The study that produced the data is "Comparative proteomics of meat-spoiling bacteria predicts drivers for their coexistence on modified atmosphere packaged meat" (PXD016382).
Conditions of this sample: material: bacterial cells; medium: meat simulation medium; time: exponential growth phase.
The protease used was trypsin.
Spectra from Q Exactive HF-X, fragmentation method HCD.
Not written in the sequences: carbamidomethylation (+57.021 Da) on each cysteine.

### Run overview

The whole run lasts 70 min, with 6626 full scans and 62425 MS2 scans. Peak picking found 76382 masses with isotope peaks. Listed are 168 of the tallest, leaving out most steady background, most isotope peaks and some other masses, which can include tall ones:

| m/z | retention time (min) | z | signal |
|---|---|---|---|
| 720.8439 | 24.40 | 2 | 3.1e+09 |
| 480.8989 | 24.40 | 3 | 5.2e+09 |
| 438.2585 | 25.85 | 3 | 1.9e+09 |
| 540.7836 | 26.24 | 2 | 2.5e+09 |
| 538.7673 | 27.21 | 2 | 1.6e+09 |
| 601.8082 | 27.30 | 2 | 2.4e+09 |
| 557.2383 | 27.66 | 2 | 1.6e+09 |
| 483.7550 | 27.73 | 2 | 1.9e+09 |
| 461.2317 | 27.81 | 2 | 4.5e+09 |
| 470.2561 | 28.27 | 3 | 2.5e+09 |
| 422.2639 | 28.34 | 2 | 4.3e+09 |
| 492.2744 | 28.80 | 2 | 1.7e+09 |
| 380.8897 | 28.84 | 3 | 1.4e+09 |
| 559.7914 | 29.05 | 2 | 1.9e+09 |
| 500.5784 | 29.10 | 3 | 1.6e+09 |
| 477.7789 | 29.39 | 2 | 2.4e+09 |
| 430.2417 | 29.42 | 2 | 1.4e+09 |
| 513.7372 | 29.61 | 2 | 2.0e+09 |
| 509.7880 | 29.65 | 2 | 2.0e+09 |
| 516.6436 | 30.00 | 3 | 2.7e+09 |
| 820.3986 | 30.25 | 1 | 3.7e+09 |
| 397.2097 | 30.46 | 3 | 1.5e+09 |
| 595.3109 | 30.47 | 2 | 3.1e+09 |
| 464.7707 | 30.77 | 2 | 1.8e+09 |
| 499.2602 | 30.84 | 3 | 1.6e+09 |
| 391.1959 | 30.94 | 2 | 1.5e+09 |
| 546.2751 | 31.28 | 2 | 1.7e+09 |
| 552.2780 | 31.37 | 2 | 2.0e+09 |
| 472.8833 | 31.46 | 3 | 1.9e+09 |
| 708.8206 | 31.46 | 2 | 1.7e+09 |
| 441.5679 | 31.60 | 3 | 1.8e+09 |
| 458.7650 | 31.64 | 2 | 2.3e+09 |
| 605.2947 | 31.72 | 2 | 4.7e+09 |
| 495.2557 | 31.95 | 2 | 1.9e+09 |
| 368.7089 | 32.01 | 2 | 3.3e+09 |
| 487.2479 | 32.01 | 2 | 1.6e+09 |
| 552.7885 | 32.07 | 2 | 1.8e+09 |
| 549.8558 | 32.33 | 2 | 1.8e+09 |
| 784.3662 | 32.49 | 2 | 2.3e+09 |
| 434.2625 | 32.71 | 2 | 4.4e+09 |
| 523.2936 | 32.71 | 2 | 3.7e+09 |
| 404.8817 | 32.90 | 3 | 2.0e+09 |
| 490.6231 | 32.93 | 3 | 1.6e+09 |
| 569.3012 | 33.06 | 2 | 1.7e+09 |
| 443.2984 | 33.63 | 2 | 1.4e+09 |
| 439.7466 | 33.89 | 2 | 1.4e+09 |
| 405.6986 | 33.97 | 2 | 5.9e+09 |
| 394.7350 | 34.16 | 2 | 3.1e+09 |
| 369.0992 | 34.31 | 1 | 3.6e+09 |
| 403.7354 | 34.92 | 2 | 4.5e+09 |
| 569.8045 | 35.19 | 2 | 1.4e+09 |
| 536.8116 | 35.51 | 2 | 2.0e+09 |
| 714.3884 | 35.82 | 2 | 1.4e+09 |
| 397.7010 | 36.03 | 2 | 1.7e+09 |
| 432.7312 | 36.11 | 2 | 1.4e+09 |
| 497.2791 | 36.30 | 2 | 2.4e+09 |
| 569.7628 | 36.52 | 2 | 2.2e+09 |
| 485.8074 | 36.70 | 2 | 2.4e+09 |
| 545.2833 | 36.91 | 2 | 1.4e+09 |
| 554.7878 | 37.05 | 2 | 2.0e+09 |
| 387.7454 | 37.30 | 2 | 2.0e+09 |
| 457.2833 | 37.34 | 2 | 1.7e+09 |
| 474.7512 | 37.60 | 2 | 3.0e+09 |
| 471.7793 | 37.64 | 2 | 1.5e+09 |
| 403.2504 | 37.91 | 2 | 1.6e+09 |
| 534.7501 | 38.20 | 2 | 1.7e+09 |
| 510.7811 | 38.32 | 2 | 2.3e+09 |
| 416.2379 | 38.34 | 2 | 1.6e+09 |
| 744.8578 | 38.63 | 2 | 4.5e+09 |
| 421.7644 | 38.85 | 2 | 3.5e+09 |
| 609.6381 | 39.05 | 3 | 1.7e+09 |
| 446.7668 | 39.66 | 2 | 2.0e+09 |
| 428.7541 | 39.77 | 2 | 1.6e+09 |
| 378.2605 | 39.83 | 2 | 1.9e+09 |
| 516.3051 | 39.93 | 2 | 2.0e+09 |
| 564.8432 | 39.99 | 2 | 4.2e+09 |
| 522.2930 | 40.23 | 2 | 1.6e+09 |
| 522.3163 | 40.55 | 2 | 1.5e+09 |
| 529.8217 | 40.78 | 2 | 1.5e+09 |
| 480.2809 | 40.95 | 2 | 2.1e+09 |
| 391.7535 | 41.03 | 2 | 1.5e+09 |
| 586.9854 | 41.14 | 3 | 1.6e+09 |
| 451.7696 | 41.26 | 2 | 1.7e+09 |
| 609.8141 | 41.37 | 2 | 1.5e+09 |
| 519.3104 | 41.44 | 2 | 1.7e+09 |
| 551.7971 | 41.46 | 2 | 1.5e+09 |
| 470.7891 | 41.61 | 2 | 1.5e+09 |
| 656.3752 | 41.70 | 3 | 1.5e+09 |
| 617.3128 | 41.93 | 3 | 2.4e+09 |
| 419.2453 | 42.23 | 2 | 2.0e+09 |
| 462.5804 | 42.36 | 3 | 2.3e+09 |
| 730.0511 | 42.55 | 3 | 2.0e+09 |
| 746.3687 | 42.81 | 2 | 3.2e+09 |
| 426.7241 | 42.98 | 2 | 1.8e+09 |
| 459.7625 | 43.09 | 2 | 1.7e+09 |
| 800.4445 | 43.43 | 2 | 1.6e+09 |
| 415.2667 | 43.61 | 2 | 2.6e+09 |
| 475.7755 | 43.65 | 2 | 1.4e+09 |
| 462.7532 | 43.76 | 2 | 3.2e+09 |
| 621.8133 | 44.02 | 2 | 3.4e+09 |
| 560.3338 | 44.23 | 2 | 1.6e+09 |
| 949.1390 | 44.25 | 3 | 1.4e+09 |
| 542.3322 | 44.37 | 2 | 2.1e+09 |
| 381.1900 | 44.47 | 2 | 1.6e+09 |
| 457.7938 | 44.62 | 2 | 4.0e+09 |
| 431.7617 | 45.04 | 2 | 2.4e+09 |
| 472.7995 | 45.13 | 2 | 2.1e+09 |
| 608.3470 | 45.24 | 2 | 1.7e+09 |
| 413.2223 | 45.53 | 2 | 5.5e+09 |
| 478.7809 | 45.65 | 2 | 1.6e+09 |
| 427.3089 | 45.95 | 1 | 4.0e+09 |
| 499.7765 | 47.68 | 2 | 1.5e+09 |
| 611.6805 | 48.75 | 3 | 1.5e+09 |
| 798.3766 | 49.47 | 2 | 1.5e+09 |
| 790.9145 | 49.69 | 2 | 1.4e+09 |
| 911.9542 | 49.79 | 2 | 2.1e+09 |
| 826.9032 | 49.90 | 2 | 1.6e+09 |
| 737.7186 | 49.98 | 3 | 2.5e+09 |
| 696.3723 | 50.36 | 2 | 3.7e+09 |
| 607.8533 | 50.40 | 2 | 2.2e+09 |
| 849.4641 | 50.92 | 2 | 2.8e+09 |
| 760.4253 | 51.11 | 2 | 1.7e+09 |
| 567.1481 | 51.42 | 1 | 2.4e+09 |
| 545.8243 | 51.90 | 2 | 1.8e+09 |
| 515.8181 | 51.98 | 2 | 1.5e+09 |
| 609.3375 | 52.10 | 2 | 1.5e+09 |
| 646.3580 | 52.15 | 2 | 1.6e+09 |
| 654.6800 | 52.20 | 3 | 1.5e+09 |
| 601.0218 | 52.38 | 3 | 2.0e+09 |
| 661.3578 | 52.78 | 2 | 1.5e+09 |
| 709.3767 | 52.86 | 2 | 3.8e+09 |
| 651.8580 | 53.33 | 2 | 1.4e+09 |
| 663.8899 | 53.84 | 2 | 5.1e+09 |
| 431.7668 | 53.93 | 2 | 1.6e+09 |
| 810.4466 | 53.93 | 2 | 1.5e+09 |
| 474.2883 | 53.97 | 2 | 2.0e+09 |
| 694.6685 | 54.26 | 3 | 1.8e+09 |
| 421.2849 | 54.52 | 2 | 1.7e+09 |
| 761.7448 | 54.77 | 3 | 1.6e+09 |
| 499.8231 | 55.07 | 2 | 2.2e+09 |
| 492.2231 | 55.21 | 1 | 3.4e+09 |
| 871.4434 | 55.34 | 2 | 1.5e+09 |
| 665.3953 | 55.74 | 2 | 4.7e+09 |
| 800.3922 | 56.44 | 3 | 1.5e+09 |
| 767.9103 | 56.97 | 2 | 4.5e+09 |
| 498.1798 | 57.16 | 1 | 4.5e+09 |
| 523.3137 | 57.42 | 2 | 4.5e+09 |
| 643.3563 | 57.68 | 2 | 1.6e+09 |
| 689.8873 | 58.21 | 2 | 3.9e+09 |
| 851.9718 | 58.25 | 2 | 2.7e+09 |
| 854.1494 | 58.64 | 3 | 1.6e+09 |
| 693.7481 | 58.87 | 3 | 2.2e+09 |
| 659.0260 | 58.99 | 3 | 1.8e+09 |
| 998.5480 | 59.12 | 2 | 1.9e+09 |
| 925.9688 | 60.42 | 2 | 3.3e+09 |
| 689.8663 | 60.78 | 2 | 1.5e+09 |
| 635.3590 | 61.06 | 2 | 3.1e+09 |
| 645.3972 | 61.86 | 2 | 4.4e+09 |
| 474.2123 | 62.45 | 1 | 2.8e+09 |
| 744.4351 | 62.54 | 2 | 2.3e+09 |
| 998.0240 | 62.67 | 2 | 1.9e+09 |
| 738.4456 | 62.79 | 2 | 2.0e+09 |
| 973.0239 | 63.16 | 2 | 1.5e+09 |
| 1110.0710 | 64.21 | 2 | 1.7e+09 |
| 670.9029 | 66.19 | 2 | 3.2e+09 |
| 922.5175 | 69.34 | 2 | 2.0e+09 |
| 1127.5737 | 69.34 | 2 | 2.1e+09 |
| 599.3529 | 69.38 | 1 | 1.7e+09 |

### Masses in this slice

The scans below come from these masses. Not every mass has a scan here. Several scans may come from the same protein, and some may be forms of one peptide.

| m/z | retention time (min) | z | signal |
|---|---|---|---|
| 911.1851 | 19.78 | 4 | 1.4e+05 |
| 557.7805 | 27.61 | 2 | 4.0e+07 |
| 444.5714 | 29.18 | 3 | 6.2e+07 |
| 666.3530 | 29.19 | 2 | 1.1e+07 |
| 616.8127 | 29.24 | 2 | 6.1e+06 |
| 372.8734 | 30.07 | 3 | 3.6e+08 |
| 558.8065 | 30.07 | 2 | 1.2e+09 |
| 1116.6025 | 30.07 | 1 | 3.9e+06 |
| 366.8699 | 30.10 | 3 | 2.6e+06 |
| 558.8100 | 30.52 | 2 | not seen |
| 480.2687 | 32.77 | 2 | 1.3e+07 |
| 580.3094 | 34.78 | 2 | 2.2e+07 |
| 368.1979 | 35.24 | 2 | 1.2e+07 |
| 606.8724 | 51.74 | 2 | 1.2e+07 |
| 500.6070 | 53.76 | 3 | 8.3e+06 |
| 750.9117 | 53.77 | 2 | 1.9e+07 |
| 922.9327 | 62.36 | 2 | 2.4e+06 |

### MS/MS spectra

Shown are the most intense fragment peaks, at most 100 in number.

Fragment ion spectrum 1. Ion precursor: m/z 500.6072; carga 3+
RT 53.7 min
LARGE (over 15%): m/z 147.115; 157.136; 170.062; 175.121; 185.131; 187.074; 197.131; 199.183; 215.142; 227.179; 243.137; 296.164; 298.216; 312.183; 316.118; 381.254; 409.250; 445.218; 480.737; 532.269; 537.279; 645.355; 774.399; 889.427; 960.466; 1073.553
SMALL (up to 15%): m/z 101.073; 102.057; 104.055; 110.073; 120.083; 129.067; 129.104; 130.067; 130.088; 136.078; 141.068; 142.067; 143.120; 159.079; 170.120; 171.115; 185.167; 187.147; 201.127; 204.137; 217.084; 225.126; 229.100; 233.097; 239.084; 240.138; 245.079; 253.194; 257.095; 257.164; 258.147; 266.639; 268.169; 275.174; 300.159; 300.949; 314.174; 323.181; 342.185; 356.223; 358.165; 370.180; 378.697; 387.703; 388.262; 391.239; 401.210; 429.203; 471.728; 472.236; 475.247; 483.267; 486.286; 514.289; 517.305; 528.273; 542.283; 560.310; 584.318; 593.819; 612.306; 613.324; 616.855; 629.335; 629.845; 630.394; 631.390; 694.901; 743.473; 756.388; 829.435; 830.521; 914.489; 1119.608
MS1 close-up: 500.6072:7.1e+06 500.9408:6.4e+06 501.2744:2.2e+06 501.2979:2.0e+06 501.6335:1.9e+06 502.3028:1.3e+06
Peptide call: ELALLADELGYHR - 99%
Source protein: LLM class flavin-dependent oxidoreductase (RAK27_13530, A0AAW9JVS1)
Fragment ions: a_1 at 102.06, imm(H) at 110.07, imm(Y) at 136.08, internal-LG-CO at 143.12, internal-LA-CO at 157.14, internal-AD-CO at 159.08, internal-LG at 171.12, y_1 at 175.12, internal-LA at 185.13, internal-AD at 187.07, internal-LL-CO at 199.18, a_2 at 215.14, internal-DE-CO at 217.08, b_2-H2O at 225.13, internal-LL at 227.18, b_2 at 243.14, internal-DE at 245.08, y_4++ at 266.64, b_3-H2O at 296.16, internal-LAL at 298.22, internal-LAD at 300.16, y_2 at 312.18, b_3 at 314.17, internal-ADE at 316.12, y_5++ at 323.18, internal-DEL at 358.17, y_6-H2O++ at 378.70, y_6++ at 387.70, b_4-H2O at 409.25, internal-LADE at 429.20, y_7++ at 445.22, y_8-H2O++ at 471.73, y_3 at 475.25, y_8++ at 480.74, y_9-H2O++ at 528.27, y_4 at 532.27, y_9++ at 537.28, y_10++ at 593.82, y_11++ at 629.34, y_5 at 645.36, y_6-H2O at 756.39, y_6 at 774.40, y_7 at 889.43, y_8 at 960.47, y_9 at 1073.55

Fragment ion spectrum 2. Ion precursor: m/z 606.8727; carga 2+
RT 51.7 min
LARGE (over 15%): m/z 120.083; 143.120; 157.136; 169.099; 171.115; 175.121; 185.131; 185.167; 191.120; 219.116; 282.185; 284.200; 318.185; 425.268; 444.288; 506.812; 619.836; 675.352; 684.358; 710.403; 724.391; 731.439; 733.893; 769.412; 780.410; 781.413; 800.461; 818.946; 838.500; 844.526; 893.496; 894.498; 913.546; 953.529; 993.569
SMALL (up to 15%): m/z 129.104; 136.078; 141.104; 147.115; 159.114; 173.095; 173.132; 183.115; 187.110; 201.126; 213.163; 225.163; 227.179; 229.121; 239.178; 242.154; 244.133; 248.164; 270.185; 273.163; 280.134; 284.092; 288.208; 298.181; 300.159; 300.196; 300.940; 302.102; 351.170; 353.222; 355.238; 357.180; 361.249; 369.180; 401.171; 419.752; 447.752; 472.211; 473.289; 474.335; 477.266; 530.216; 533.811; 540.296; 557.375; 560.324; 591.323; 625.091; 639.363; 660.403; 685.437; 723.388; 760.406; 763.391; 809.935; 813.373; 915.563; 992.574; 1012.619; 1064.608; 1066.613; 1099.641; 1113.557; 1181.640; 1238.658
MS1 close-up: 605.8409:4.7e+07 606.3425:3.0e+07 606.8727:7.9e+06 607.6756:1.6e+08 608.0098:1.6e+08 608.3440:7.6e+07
Peptide call: LSVLDQIPVTK - 90%
Source protein: LLM class flavin-dependent oxidoreductase (RAK27_13530, A0AAW9JVS1)
Fragment ions: y_1-H2O at 129.10, y_1 at 147.12, a_2 at 173.13, b_2-H2O at 183.12, b_2 at 201.13, y_2 at 248.16, y_5-H2O++ at 270.19, b_3-H2O at 282.19, b_3 at 300.20, y_4 at 444.29, y_9++ at 506.81, y_5 at 557.38, y_6 at 685.44, y_7 at 800.46, y_8 at 913.55, y_9 at 1012.62, y_10 at 1099.64
Apparently also in the isolation window: FAVLGYSNALR/2 at m/z 605.84, with y_1 at 175.12, b_2 at 219.12, y_2 at 288.21, b_3 at 318.19, y_4 at 473.29, y_5 at 560.32, y_6 at 723.39, y_7 at 780.41, y_8 at 893.50

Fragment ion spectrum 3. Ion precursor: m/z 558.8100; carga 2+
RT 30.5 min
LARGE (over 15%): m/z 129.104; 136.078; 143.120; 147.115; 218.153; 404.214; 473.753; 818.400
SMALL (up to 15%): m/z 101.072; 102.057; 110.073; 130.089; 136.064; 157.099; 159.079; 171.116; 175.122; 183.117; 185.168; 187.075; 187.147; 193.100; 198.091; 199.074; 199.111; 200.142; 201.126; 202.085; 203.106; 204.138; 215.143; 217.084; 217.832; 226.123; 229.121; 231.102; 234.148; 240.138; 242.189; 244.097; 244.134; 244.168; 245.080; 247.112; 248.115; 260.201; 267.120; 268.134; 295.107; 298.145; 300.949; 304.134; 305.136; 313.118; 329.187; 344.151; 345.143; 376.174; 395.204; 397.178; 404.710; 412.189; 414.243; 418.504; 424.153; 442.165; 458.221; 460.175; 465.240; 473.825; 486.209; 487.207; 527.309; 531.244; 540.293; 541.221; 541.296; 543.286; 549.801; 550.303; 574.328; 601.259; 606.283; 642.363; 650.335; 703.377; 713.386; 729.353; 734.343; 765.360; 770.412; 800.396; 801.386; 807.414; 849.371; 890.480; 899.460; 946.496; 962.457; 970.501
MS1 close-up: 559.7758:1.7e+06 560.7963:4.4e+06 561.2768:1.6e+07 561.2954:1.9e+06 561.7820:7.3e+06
Peptide call: GLKDEVAGEAK - 90%
Source protein: CsbD family protein (RAK27_09160, A0AAW9JYW7)
Fragment ions: imm(E) at 102.06, y_1-H2O at 129.10, y_1-NH3 at 130.09, a_2 at 143.12, y_1 at 147.12, b_2 at 171.12, y_2-H2O at 200.14, y_2-NH3 at 201.13, y_2 at 218.15, y_3-H2O at 329.19, internal-DEV at 344.15, y_4 at 404.21, b_4 at 414.24, y_9-NH3++ at 465.24, y_9++ at 473.75, b_5 at 543.29, parent-H2O++ at 549.80, y_6 at 574.33, b_6 at 642.36, y_7 at 703.38, b_7 at 713.39, b_8 at 770.41, y_8-H2O at 800.40, y_8 at 818.40, b_9 at 899.46, y_9 at 946.50, b_10 at 970.50

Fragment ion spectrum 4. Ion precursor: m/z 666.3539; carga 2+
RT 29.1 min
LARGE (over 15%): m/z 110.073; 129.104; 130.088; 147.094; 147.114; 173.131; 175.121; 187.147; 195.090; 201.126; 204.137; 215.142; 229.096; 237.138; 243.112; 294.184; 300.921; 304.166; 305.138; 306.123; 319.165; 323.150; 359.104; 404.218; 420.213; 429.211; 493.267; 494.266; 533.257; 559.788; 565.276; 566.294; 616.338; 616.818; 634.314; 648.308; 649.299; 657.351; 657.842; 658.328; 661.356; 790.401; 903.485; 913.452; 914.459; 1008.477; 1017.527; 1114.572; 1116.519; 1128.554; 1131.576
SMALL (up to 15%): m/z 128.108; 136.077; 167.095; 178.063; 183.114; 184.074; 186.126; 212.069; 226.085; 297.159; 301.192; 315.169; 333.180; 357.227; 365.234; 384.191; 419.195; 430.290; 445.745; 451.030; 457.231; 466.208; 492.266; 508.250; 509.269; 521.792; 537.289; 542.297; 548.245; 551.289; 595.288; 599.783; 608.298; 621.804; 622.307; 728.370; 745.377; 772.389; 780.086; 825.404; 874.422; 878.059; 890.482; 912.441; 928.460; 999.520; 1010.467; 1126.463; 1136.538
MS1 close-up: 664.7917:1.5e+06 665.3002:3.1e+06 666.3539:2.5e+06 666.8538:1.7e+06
Peptide call: VTNNLEKEAEGK - 99%
Source protein: CsbD family protein (RAK27_09160, A0AAW9JYW7)
Fragment ions: y_1-H2O at 129.10, y_1-NH3 at 130.09, y_1 at 147.11, a_2 at 173.13, b_2-H2O at 183.11, y_2-H2O at 186.13, b_2 at 201.13, y_2 at 204.14, b_3-H2O at 297.16, b_3 at 315.17, y_3 at 333.18, y_4 at 404.22, b_4 at 429.21, y_9++ at 509.27, y_5 at 533.26, b_5 at 542.30, y_10++ at 566.29, y_11-NH3++ at 608.30, y_11++ at 616.82, parent-H2O++ at 657.35, parent-NH3++ at 657.84, y_6 at 661.36, y_7-H2O at 772.39, y_7 at 790.40, y_8 at 903.49, b_9 at 999.52, y_9 at 1017.53, b_10 at 1128.55, y_10 at 1131.58

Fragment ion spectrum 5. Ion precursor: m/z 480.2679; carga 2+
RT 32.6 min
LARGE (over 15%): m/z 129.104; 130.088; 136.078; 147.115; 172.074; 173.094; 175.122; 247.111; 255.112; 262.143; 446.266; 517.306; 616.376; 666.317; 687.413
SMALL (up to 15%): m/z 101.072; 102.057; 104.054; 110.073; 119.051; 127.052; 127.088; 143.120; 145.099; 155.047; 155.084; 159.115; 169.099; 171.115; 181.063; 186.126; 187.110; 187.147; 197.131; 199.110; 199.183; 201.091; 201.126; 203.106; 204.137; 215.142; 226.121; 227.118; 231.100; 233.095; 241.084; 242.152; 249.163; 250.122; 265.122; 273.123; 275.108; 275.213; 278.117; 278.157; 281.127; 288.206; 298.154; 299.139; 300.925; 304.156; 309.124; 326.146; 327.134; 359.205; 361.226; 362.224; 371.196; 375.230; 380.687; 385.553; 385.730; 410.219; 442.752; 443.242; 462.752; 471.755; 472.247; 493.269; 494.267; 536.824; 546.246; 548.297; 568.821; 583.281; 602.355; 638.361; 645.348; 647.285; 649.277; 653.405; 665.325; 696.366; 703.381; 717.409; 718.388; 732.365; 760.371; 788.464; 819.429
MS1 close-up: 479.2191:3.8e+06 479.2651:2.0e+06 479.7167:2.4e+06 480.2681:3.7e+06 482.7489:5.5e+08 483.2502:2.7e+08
Peptide call: GNTAVAAIDK - 99%
Source protein: LLM class flavin-dependent oxidoreductase (RAK27_13530, A0AAW9JVS1)
Fragment ions: y_1-H2O at 129.10, y_1-NH3 at 130.09, y_1 at 147.12, b_2-NH3 at 155.05, b_2 at 172.07, internal-AVA at 242.15, b_3-H2O at 255.11, y_2 at 262.14, b_3 at 273.12, b_4-NH3 at 327.13, internal-AAID at 371.20, y_3 at 375.23, y_8-H2O++ at 385.73, y_9-H2O++ at 442.75, y_9-NH3++ at 443.24, y_4 at 446.27, parent-NH3++ at 471.76, y_5 at 517.31, y_6 at 616.38, y_7 at 687.41, y_8 at 788.46

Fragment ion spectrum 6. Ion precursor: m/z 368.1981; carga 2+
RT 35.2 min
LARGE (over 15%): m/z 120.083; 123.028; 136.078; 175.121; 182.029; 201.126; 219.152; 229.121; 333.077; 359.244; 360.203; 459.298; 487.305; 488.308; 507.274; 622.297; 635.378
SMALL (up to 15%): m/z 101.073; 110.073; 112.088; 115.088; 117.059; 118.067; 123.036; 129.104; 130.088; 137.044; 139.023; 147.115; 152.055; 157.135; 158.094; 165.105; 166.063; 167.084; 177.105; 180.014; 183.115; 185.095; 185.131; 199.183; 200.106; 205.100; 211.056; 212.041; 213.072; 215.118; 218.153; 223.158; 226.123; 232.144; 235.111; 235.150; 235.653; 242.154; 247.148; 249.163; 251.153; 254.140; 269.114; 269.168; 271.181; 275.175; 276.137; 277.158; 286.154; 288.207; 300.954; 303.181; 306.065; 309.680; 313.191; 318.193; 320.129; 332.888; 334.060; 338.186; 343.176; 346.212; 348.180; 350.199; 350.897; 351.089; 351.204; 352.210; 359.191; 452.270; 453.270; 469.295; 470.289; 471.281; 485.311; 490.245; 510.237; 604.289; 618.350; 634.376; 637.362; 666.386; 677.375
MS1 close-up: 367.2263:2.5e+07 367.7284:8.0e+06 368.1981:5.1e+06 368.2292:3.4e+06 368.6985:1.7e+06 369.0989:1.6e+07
Peptide call: IDFGAGR - 99%
Source protein: LLM class flavin-dependent oxidoreductase (RAK27_13530, A0AAW9JVS1)
Fragment ions: imm(R-NH3) at 112.09, imm(F) at 120.08, y_1-NH3 at 158.09, y_1 at 175.12, a_2 at 201.13, y_2-NH3 at 215.12, b_2 at 229.12, y_2 at 232.14, y_5++ at 254.14, internal-FGA at 276.14, y_3-NH3 at 286.15, y_3 at 303.18, internal-DFG at 320.13, y_4-NH3 at 343.18, parent-H2O++ at 359.19, y_4 at 360.20, y_5-NH3 at 490.25, y_5 at 507.27, y_6-H2O at 604.29, y_6 at 622.30

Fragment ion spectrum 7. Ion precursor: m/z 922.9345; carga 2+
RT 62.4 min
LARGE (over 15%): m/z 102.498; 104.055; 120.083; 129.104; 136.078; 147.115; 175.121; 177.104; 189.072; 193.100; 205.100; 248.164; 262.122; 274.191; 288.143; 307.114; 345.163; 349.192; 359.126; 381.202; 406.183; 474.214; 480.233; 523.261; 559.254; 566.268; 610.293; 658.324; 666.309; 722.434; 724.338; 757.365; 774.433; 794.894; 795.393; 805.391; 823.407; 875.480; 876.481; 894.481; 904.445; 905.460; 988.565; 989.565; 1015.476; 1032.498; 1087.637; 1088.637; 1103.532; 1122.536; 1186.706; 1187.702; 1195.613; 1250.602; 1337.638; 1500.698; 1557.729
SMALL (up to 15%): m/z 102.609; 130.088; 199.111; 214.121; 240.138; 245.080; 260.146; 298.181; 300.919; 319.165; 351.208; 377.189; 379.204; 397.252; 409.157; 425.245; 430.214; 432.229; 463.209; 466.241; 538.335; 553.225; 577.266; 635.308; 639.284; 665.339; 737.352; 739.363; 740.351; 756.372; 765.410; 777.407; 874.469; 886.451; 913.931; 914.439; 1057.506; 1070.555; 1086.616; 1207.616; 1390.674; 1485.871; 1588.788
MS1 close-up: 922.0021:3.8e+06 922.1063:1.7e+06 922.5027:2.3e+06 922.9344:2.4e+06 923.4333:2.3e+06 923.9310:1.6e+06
Peptide call: MGVGYSFAQFFSGSMTK - 99%
Source protein: LLM class flavin-dependent oxidoreductase (RAK27_13530, A0AAW9JVS1)
Fragment ions: imm(M) at 104.06, imm(F) at 120.08, y_1-H2O at 129.10, y_1-NH3 at 130.09, imm(Y) at 136.08, y_1 at 147.12, b_2 at 189.07, internal-GVG at 214.12, y_2 at 248.16, a_3 at 260.15, b_3 at 288.14, b_4 at 345.16, internal-GVGY at 377.19, y_3 at 379.20, y_4 at 466.24, y_5 at 523.26, y_6 at 610.29, y_7 at 757.37, y_8 at 904.45, parent-H2O++ at 913.93, parent-H2O++ isotope at 914.44, y_9-NH3 at 1015.48, y_9 at 1032.50, y_10 at 1103.53, y_11 at 1250.60, y_12 at 1337.64, y_13 at 1500.70, y_14 at 1557.73

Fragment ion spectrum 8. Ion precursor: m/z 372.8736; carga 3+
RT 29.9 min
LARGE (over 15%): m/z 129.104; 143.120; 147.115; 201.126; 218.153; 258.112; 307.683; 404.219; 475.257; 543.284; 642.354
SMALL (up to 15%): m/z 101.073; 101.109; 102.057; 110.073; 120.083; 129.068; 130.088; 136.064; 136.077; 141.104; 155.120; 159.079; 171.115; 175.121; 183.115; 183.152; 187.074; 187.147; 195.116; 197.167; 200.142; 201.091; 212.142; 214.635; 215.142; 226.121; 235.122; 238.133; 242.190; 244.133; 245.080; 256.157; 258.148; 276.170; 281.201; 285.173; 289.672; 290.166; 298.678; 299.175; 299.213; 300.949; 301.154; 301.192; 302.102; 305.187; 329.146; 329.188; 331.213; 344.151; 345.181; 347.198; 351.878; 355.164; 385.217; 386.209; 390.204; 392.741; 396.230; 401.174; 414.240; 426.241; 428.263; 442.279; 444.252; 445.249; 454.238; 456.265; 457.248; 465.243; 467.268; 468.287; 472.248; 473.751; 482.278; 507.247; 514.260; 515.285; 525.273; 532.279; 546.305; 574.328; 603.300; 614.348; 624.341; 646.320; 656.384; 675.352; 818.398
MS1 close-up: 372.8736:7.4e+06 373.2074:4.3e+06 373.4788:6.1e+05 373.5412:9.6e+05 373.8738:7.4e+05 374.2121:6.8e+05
Same neutral mass as scan 3, at another charge. Recurring here: scan 3's b_5, b_6, y_1, y_2, y_4, y_6, y_8 and y_9++.
Peptide call: GLKDEVAGEAK - 99%
Source protein: CsbD family protein (RAK27_09160, A0AAW9JYW7)
Fragment ions: internal-AG-CO at 101.07, imm(K) at 101.11, imm(E) at 102.06, internal-AG at 129.07, y_1-H2O at 129.10, y_1-NH3 at 130.09, b_3-H2O++ at 141.10, a_2 at 143.12, y_1 at 147.12, internal-GE-CO at 159.08, b_2 at 171.12, internal-GE at 187.07, y_2-H2O at 200.14, internal-EA at 201.09, y_2-NH3 at 201.13, y_2 at 218.15, y_5++ at 238.13, internal-LK at 242.19, internal-KD at 244.13, internal-DE at 245.08, internal-AGE at 258.11, b_3-H2O at 281.20, b_3 at 299.21, y_3-H2O at 329.19, internal-DEV at 344.15, y_3 at 347.20, y_4-H2O at 386.21, b_4-H2O at 396.23, y_4 at 404.22, b_4 at 414.24, y_5-H2O at 457.25, y_9-NH3++ at 465.24, internal-KDEV at 472.25, y_9++ at 473.75, y_5 at 475.26, b_5-H2O at 525.27, b_5 at 543.28, y_6 at 574.33, b_6-H2O at 624.34, b_6 at 642.35, y_8 at 818.40

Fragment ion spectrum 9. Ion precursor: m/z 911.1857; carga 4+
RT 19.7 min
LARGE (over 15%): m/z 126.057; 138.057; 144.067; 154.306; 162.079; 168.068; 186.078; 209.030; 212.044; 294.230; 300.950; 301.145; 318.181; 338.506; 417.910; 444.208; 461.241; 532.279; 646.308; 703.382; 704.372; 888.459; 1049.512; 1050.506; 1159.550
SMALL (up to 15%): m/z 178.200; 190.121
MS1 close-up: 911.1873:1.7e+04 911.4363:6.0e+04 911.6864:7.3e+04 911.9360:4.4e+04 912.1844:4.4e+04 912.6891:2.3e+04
Peptide call: none found

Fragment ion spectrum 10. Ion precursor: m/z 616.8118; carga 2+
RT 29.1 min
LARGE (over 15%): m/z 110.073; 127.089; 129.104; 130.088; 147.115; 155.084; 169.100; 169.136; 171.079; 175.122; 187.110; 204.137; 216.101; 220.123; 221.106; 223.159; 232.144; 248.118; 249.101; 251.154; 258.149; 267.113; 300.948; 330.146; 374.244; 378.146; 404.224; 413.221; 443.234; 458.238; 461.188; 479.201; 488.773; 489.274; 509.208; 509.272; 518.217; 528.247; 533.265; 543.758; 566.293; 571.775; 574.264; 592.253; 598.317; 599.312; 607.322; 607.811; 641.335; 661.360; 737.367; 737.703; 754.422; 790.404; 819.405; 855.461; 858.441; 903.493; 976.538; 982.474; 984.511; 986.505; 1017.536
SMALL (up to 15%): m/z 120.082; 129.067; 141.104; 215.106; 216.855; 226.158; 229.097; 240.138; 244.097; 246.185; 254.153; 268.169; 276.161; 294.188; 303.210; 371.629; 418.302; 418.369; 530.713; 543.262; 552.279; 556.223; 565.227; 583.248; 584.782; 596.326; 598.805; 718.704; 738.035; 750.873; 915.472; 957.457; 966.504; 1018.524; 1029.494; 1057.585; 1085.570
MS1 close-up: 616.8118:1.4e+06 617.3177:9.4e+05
Relative to scan 4, this peptide measures about 99.08 Da lighter. Recurring here: that scan's y_2, y_5, y_6, y_7, y_8, y_9, y_9++ and y_10++.
Peptide call: TNNLEKEAEGK - 90%
Source protein: CsbD family protein (RAK27_09160, A0AAW9JYW7)
Fragment ions: y_1-H2O at 129.10, y_1-NH3 at 130.09, y_1 at 147.12, y_2-NH3 at 187.11, y_2 at 204.14, b_2 at 216.10, b_3 at 330.15, b_4 at 443.23, y_9++ at 509.27, y_5 at 533.27, b_10++ at 543.76, y_10++ at 566.29, parent-H2O++ at 607.81, y_6 at 661.36, y_7 at 790.40, y_8 at 903.49, y_9 at 1017.54, b_9 at 1029.49

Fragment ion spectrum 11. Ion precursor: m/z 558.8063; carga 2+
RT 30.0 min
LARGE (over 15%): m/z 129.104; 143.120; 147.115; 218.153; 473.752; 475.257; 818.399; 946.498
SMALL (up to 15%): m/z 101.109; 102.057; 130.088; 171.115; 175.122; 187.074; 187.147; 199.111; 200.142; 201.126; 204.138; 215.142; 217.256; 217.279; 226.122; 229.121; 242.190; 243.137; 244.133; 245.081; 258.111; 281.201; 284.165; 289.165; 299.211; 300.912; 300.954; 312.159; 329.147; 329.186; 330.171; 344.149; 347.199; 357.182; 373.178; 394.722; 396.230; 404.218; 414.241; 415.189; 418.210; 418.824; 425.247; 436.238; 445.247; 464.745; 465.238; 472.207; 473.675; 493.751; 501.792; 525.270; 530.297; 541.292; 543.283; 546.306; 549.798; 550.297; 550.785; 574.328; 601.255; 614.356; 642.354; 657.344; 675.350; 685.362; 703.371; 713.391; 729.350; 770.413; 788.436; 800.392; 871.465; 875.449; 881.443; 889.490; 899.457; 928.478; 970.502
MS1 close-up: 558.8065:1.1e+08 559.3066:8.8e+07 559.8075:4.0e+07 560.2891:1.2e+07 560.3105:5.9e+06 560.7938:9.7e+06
Same neutral mass as scan 8, in a different charge state and at about the same time. The peaks in common include that scan's y_1, y_2, y_3, y_4, y_5, y_6, y_8 and y_9++.
Peptide call: GLKDEVAGEAK - 99%
Source protein: CsbD family protein (RAK27_09160, A0AAW9JYW7)
Fragment ions: imm(K) at 101.11, imm(E) at 102.06, y_1-H2O at 129.10, y_1-NH3 at 130.09, a_2 at 143.12, y_1 at 147.12, b_2 at 171.12, internal-GE at 187.07, y_2-H2O at 200.14, y_2-NH3 at 201.13, y_2 at 218.15, internal-LK at 242.19, internal-KD at 244.13, internal-DE at 245.08, internal-AGE at 258.11, b_3-H2O at 281.20, b_3 at 299.21, y_3-H2O at 329.19, y_3-NH3 at 330.17, internal-DEV at 344.15, y_3 at 347.20, internal-EVAG at 357.18, internal-KDE at 373.18, b_4-H2O at 396.23, y_4 at 404.22, b_4 at 414.24, internal-DEVA at 415.19, y_9-H2O++ at 464.75, y_9-NH3++ at 465.24, y_9++ at 473.75, y_5 at 475.26, b_5-H2O at 525.27, y_10++ at 530.30, b_5 at 543.28, parent-H2O++ at 549.80, parent-NH3++ at 550.30, y_6 at 574.33, a_6 at 614.36, b_6 at 642.35, y_7-H2O at 685.36, y_7 at 703.37, b_7 at 713.39, b_8 at 770.41, y_8-H2O at 800.39, y_8 at 818.40, a_9 at 871.47, b_9-H2O at 881.44, b_9 at 899.46, y_9-H2O at 928.48, y_9 at 946.50, b_10 at 970.50
Apparently also in the isolation window: DLTIEKENR/2 at m/z 559.30, with y_1 at 175.12, b_2 at 229.12, y_2 at 289.17, y_3 at 418.21, y_4 at 546.31, y_5 at 675.35, y_6 at 788.44, y_7 at 889.49

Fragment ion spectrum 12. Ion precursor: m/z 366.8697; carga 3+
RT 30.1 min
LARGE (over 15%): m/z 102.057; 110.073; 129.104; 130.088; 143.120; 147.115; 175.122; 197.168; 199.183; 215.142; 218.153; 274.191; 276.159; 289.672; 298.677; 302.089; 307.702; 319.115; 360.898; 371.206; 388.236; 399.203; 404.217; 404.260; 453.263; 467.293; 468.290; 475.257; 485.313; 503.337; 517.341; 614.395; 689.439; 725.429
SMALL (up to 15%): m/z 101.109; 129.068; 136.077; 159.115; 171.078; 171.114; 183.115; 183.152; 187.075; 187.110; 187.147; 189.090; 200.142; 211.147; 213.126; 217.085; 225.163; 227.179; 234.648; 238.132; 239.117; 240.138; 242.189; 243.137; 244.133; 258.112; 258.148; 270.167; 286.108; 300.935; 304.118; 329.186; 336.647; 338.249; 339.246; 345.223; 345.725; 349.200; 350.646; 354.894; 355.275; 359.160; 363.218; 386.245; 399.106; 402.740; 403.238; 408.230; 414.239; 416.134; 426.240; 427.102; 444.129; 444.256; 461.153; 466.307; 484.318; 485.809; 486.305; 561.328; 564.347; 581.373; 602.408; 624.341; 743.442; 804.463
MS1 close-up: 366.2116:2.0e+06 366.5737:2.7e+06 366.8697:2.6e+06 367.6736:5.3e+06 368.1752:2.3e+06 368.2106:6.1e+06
Peptide call: GLKDE(-18.01)VAGEAK - 30%; or GLKD(-18.01)EVAGEAK - 5%
Too few site-determining ions to place the modification firmly.
Source protein: CsbD family protein (RAK27_09160, A0AAW9JYW7), if the peptide is right
Fragment ions (first sequence): imm(K) at 101.11, imm(E) at 102.06, y_1-H2O at 129.10, y_1-NH3 at 130.09, a_2 at 143.12, y_1 at 147.12, b_2 at 171.11, y_2-H2O at 200.14, y_2 at 218.15, y_5++ at 238.13, y_3-H2O at 329.19, a_4 at 386.25, y_4 at 404.22, b_4 at 414.24, y_5 at 475.26, b_6 at 624.34

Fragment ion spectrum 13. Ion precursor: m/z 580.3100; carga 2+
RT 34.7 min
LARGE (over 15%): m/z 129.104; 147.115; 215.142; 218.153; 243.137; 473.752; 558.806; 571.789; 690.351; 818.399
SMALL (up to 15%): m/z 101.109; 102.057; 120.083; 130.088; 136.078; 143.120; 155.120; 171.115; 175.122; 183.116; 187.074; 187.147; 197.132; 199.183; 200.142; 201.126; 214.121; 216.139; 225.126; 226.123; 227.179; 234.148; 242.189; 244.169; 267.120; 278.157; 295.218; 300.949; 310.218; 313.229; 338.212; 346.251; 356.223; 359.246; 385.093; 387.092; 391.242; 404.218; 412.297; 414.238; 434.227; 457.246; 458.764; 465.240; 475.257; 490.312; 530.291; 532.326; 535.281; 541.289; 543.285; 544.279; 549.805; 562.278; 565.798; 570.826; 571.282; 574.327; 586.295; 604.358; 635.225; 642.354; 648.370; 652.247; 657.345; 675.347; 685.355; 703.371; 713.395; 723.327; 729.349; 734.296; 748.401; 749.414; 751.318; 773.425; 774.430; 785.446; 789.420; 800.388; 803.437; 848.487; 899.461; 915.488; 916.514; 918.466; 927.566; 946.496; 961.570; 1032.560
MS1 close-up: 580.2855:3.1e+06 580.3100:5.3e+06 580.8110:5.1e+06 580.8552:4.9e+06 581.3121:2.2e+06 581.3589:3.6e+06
Against scan 3, the neutral mass is about 43.00 Da heavier. Shared peaks include scan 3's y_1, y_2, y_4, y_6, y_7, y_8, y_9 and y_9++. Moved by the same mass: scan 3's b_2 to 214.12, b_4 to 457.25, b_5 to 586.30, b_6 to 685.36.
Peptide call: (+43.01)-GLKDEVAGEAK - 90%
Source protein: CsbD family protein (RAK27_09160, A0AAW9JYW7)
Fragment ions: imm(K) at 101.11, imm(E) at 102.06, y_1-H2O at 129.10, y_1-NH3 at 130.09, y_1 at 147.12, y_2-H2O at 200.14, y_2-NH3 at 201.13, b_2 at 214.12, y_2 at 218.15, y_4 at 404.22, b_4 at 457.25, y_9-NH3++ at 465.24, y_9++ at 473.75, y_5 at 475.26, y_10++ at 530.29, y_6 at 574.33, b_5 at 586.30, b_6 at 685.36, y_7 at 703.37, y_8-H2O at 800.39, y_8 at 818.40, y_9 at 946.50

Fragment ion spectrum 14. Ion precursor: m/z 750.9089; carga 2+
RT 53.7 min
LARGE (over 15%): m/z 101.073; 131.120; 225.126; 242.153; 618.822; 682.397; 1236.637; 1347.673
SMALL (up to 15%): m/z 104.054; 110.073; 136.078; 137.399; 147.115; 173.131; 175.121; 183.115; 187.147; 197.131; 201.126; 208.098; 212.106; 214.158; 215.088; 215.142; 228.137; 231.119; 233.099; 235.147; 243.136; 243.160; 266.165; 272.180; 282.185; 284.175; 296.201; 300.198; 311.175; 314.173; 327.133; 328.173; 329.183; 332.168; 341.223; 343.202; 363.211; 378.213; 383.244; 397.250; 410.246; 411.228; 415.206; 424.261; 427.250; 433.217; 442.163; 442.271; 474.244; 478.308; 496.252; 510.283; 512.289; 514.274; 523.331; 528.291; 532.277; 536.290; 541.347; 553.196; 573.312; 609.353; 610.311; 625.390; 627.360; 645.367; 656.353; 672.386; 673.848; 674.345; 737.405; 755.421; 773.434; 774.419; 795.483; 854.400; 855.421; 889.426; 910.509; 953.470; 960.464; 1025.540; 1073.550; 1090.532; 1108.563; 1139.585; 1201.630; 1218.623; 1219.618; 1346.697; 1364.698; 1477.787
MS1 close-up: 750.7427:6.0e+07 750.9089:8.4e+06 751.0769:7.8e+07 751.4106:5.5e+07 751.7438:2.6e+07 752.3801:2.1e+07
Peptide call: ELALLADELGYHR isolated at M+1 - 50%
Source protein: LLM class flavin-dependent oxidoreductase (RAK27_13530, A0AAW9JVS1), if the peptide is right
Fragment ions: imm(H) at 110.07, imm(Y) at 136.08, y_1 at 175.12, a_2 at 215.14, b_2-H2O at 225.13, b_2 at 243.14, b_3 at 314.17, b_4 at 427.25, y_4 at 532.28, y_7 at 889.43, y_8 at 960.46, y_9 at 1073.55

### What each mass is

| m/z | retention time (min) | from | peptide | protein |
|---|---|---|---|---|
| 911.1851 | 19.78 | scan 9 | no label | - |
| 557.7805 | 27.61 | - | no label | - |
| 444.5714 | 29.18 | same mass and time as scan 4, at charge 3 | VTNNLEKEAEGK | CsbD family protein (A0AAW9JYW7) |
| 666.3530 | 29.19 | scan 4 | VTNNLEKEAEGK | CsbD family protein (A0AAW9JYW7) |
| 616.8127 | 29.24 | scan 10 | TNNLEKEAEGK | CsbD family protein (A0AAW9JYW7) |
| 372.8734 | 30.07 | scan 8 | GLKDEVAGEAK | CsbD family protein (A0AAW9JYW7) |
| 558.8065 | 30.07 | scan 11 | GLKDEVAGEAK | CsbD family protein (A0AAW9JYW7) |
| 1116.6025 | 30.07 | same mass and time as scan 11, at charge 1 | GLKDEVAGEAK | CsbD family protein (A0AAW9JYW7) |
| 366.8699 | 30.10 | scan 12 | GLKDE(-18.01)VAGEAK (only a guess) | CsbD family protein (A0AAW9JYW7), if the peptide is right |
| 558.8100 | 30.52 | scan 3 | GLKDEVAGEAK | CsbD family protein (A0AAW9JYW7) |
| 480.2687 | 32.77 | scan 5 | GNTAVAAIDK | LLM class flavin-dependent oxidoreductase (A0AAW9JVS1) |
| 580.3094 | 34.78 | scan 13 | (+43.01)-GLKDEVAGEAK | CsbD family protein (A0AAW9JYW7) |
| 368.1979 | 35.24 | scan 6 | IDFGAGR | LLM class flavin-dependent oxidoreductase (A0AAW9JVS1) |
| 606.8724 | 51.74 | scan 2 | LSVLDQIPVTK | LLM class flavin-dependent oxidoreductase (A0AAW9JVS1) |
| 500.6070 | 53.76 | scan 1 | ELALLADELGYHR | LLM class flavin-dependent oxidoreductase (A0AAW9JVS1) |
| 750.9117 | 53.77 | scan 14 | ELALLADELGYHR isolated at M+1 (uncertain) | LLM class flavin-dependent oxidoreductase (A0AAW9JVS1), if the peptide is right |
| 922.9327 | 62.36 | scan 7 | MGVGYSFAQFFSGSMTK | LLM class flavin-dependent oxidoreductase (A0AAW9JVS1) |

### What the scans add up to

- Scans 1, 2, 5, 6 and 7: 5 peptides of LLM class flavin-dependent oxidoreductase (RAK27_13530, A0AAW9JVS1). These scans cover residues 3-23, 26-38, 101-107 and 182-198 of its 330 residues. Scan 14 may belong here too.
- Scans 3, 4, 8, 10, 11 and 13: 3 peptides of CsbD family protein (RAK27_09160, A0AAW9JYW7). These scans cover residues 10-20 and 26-37 of its 54 residues. Scan 12 may belong here too.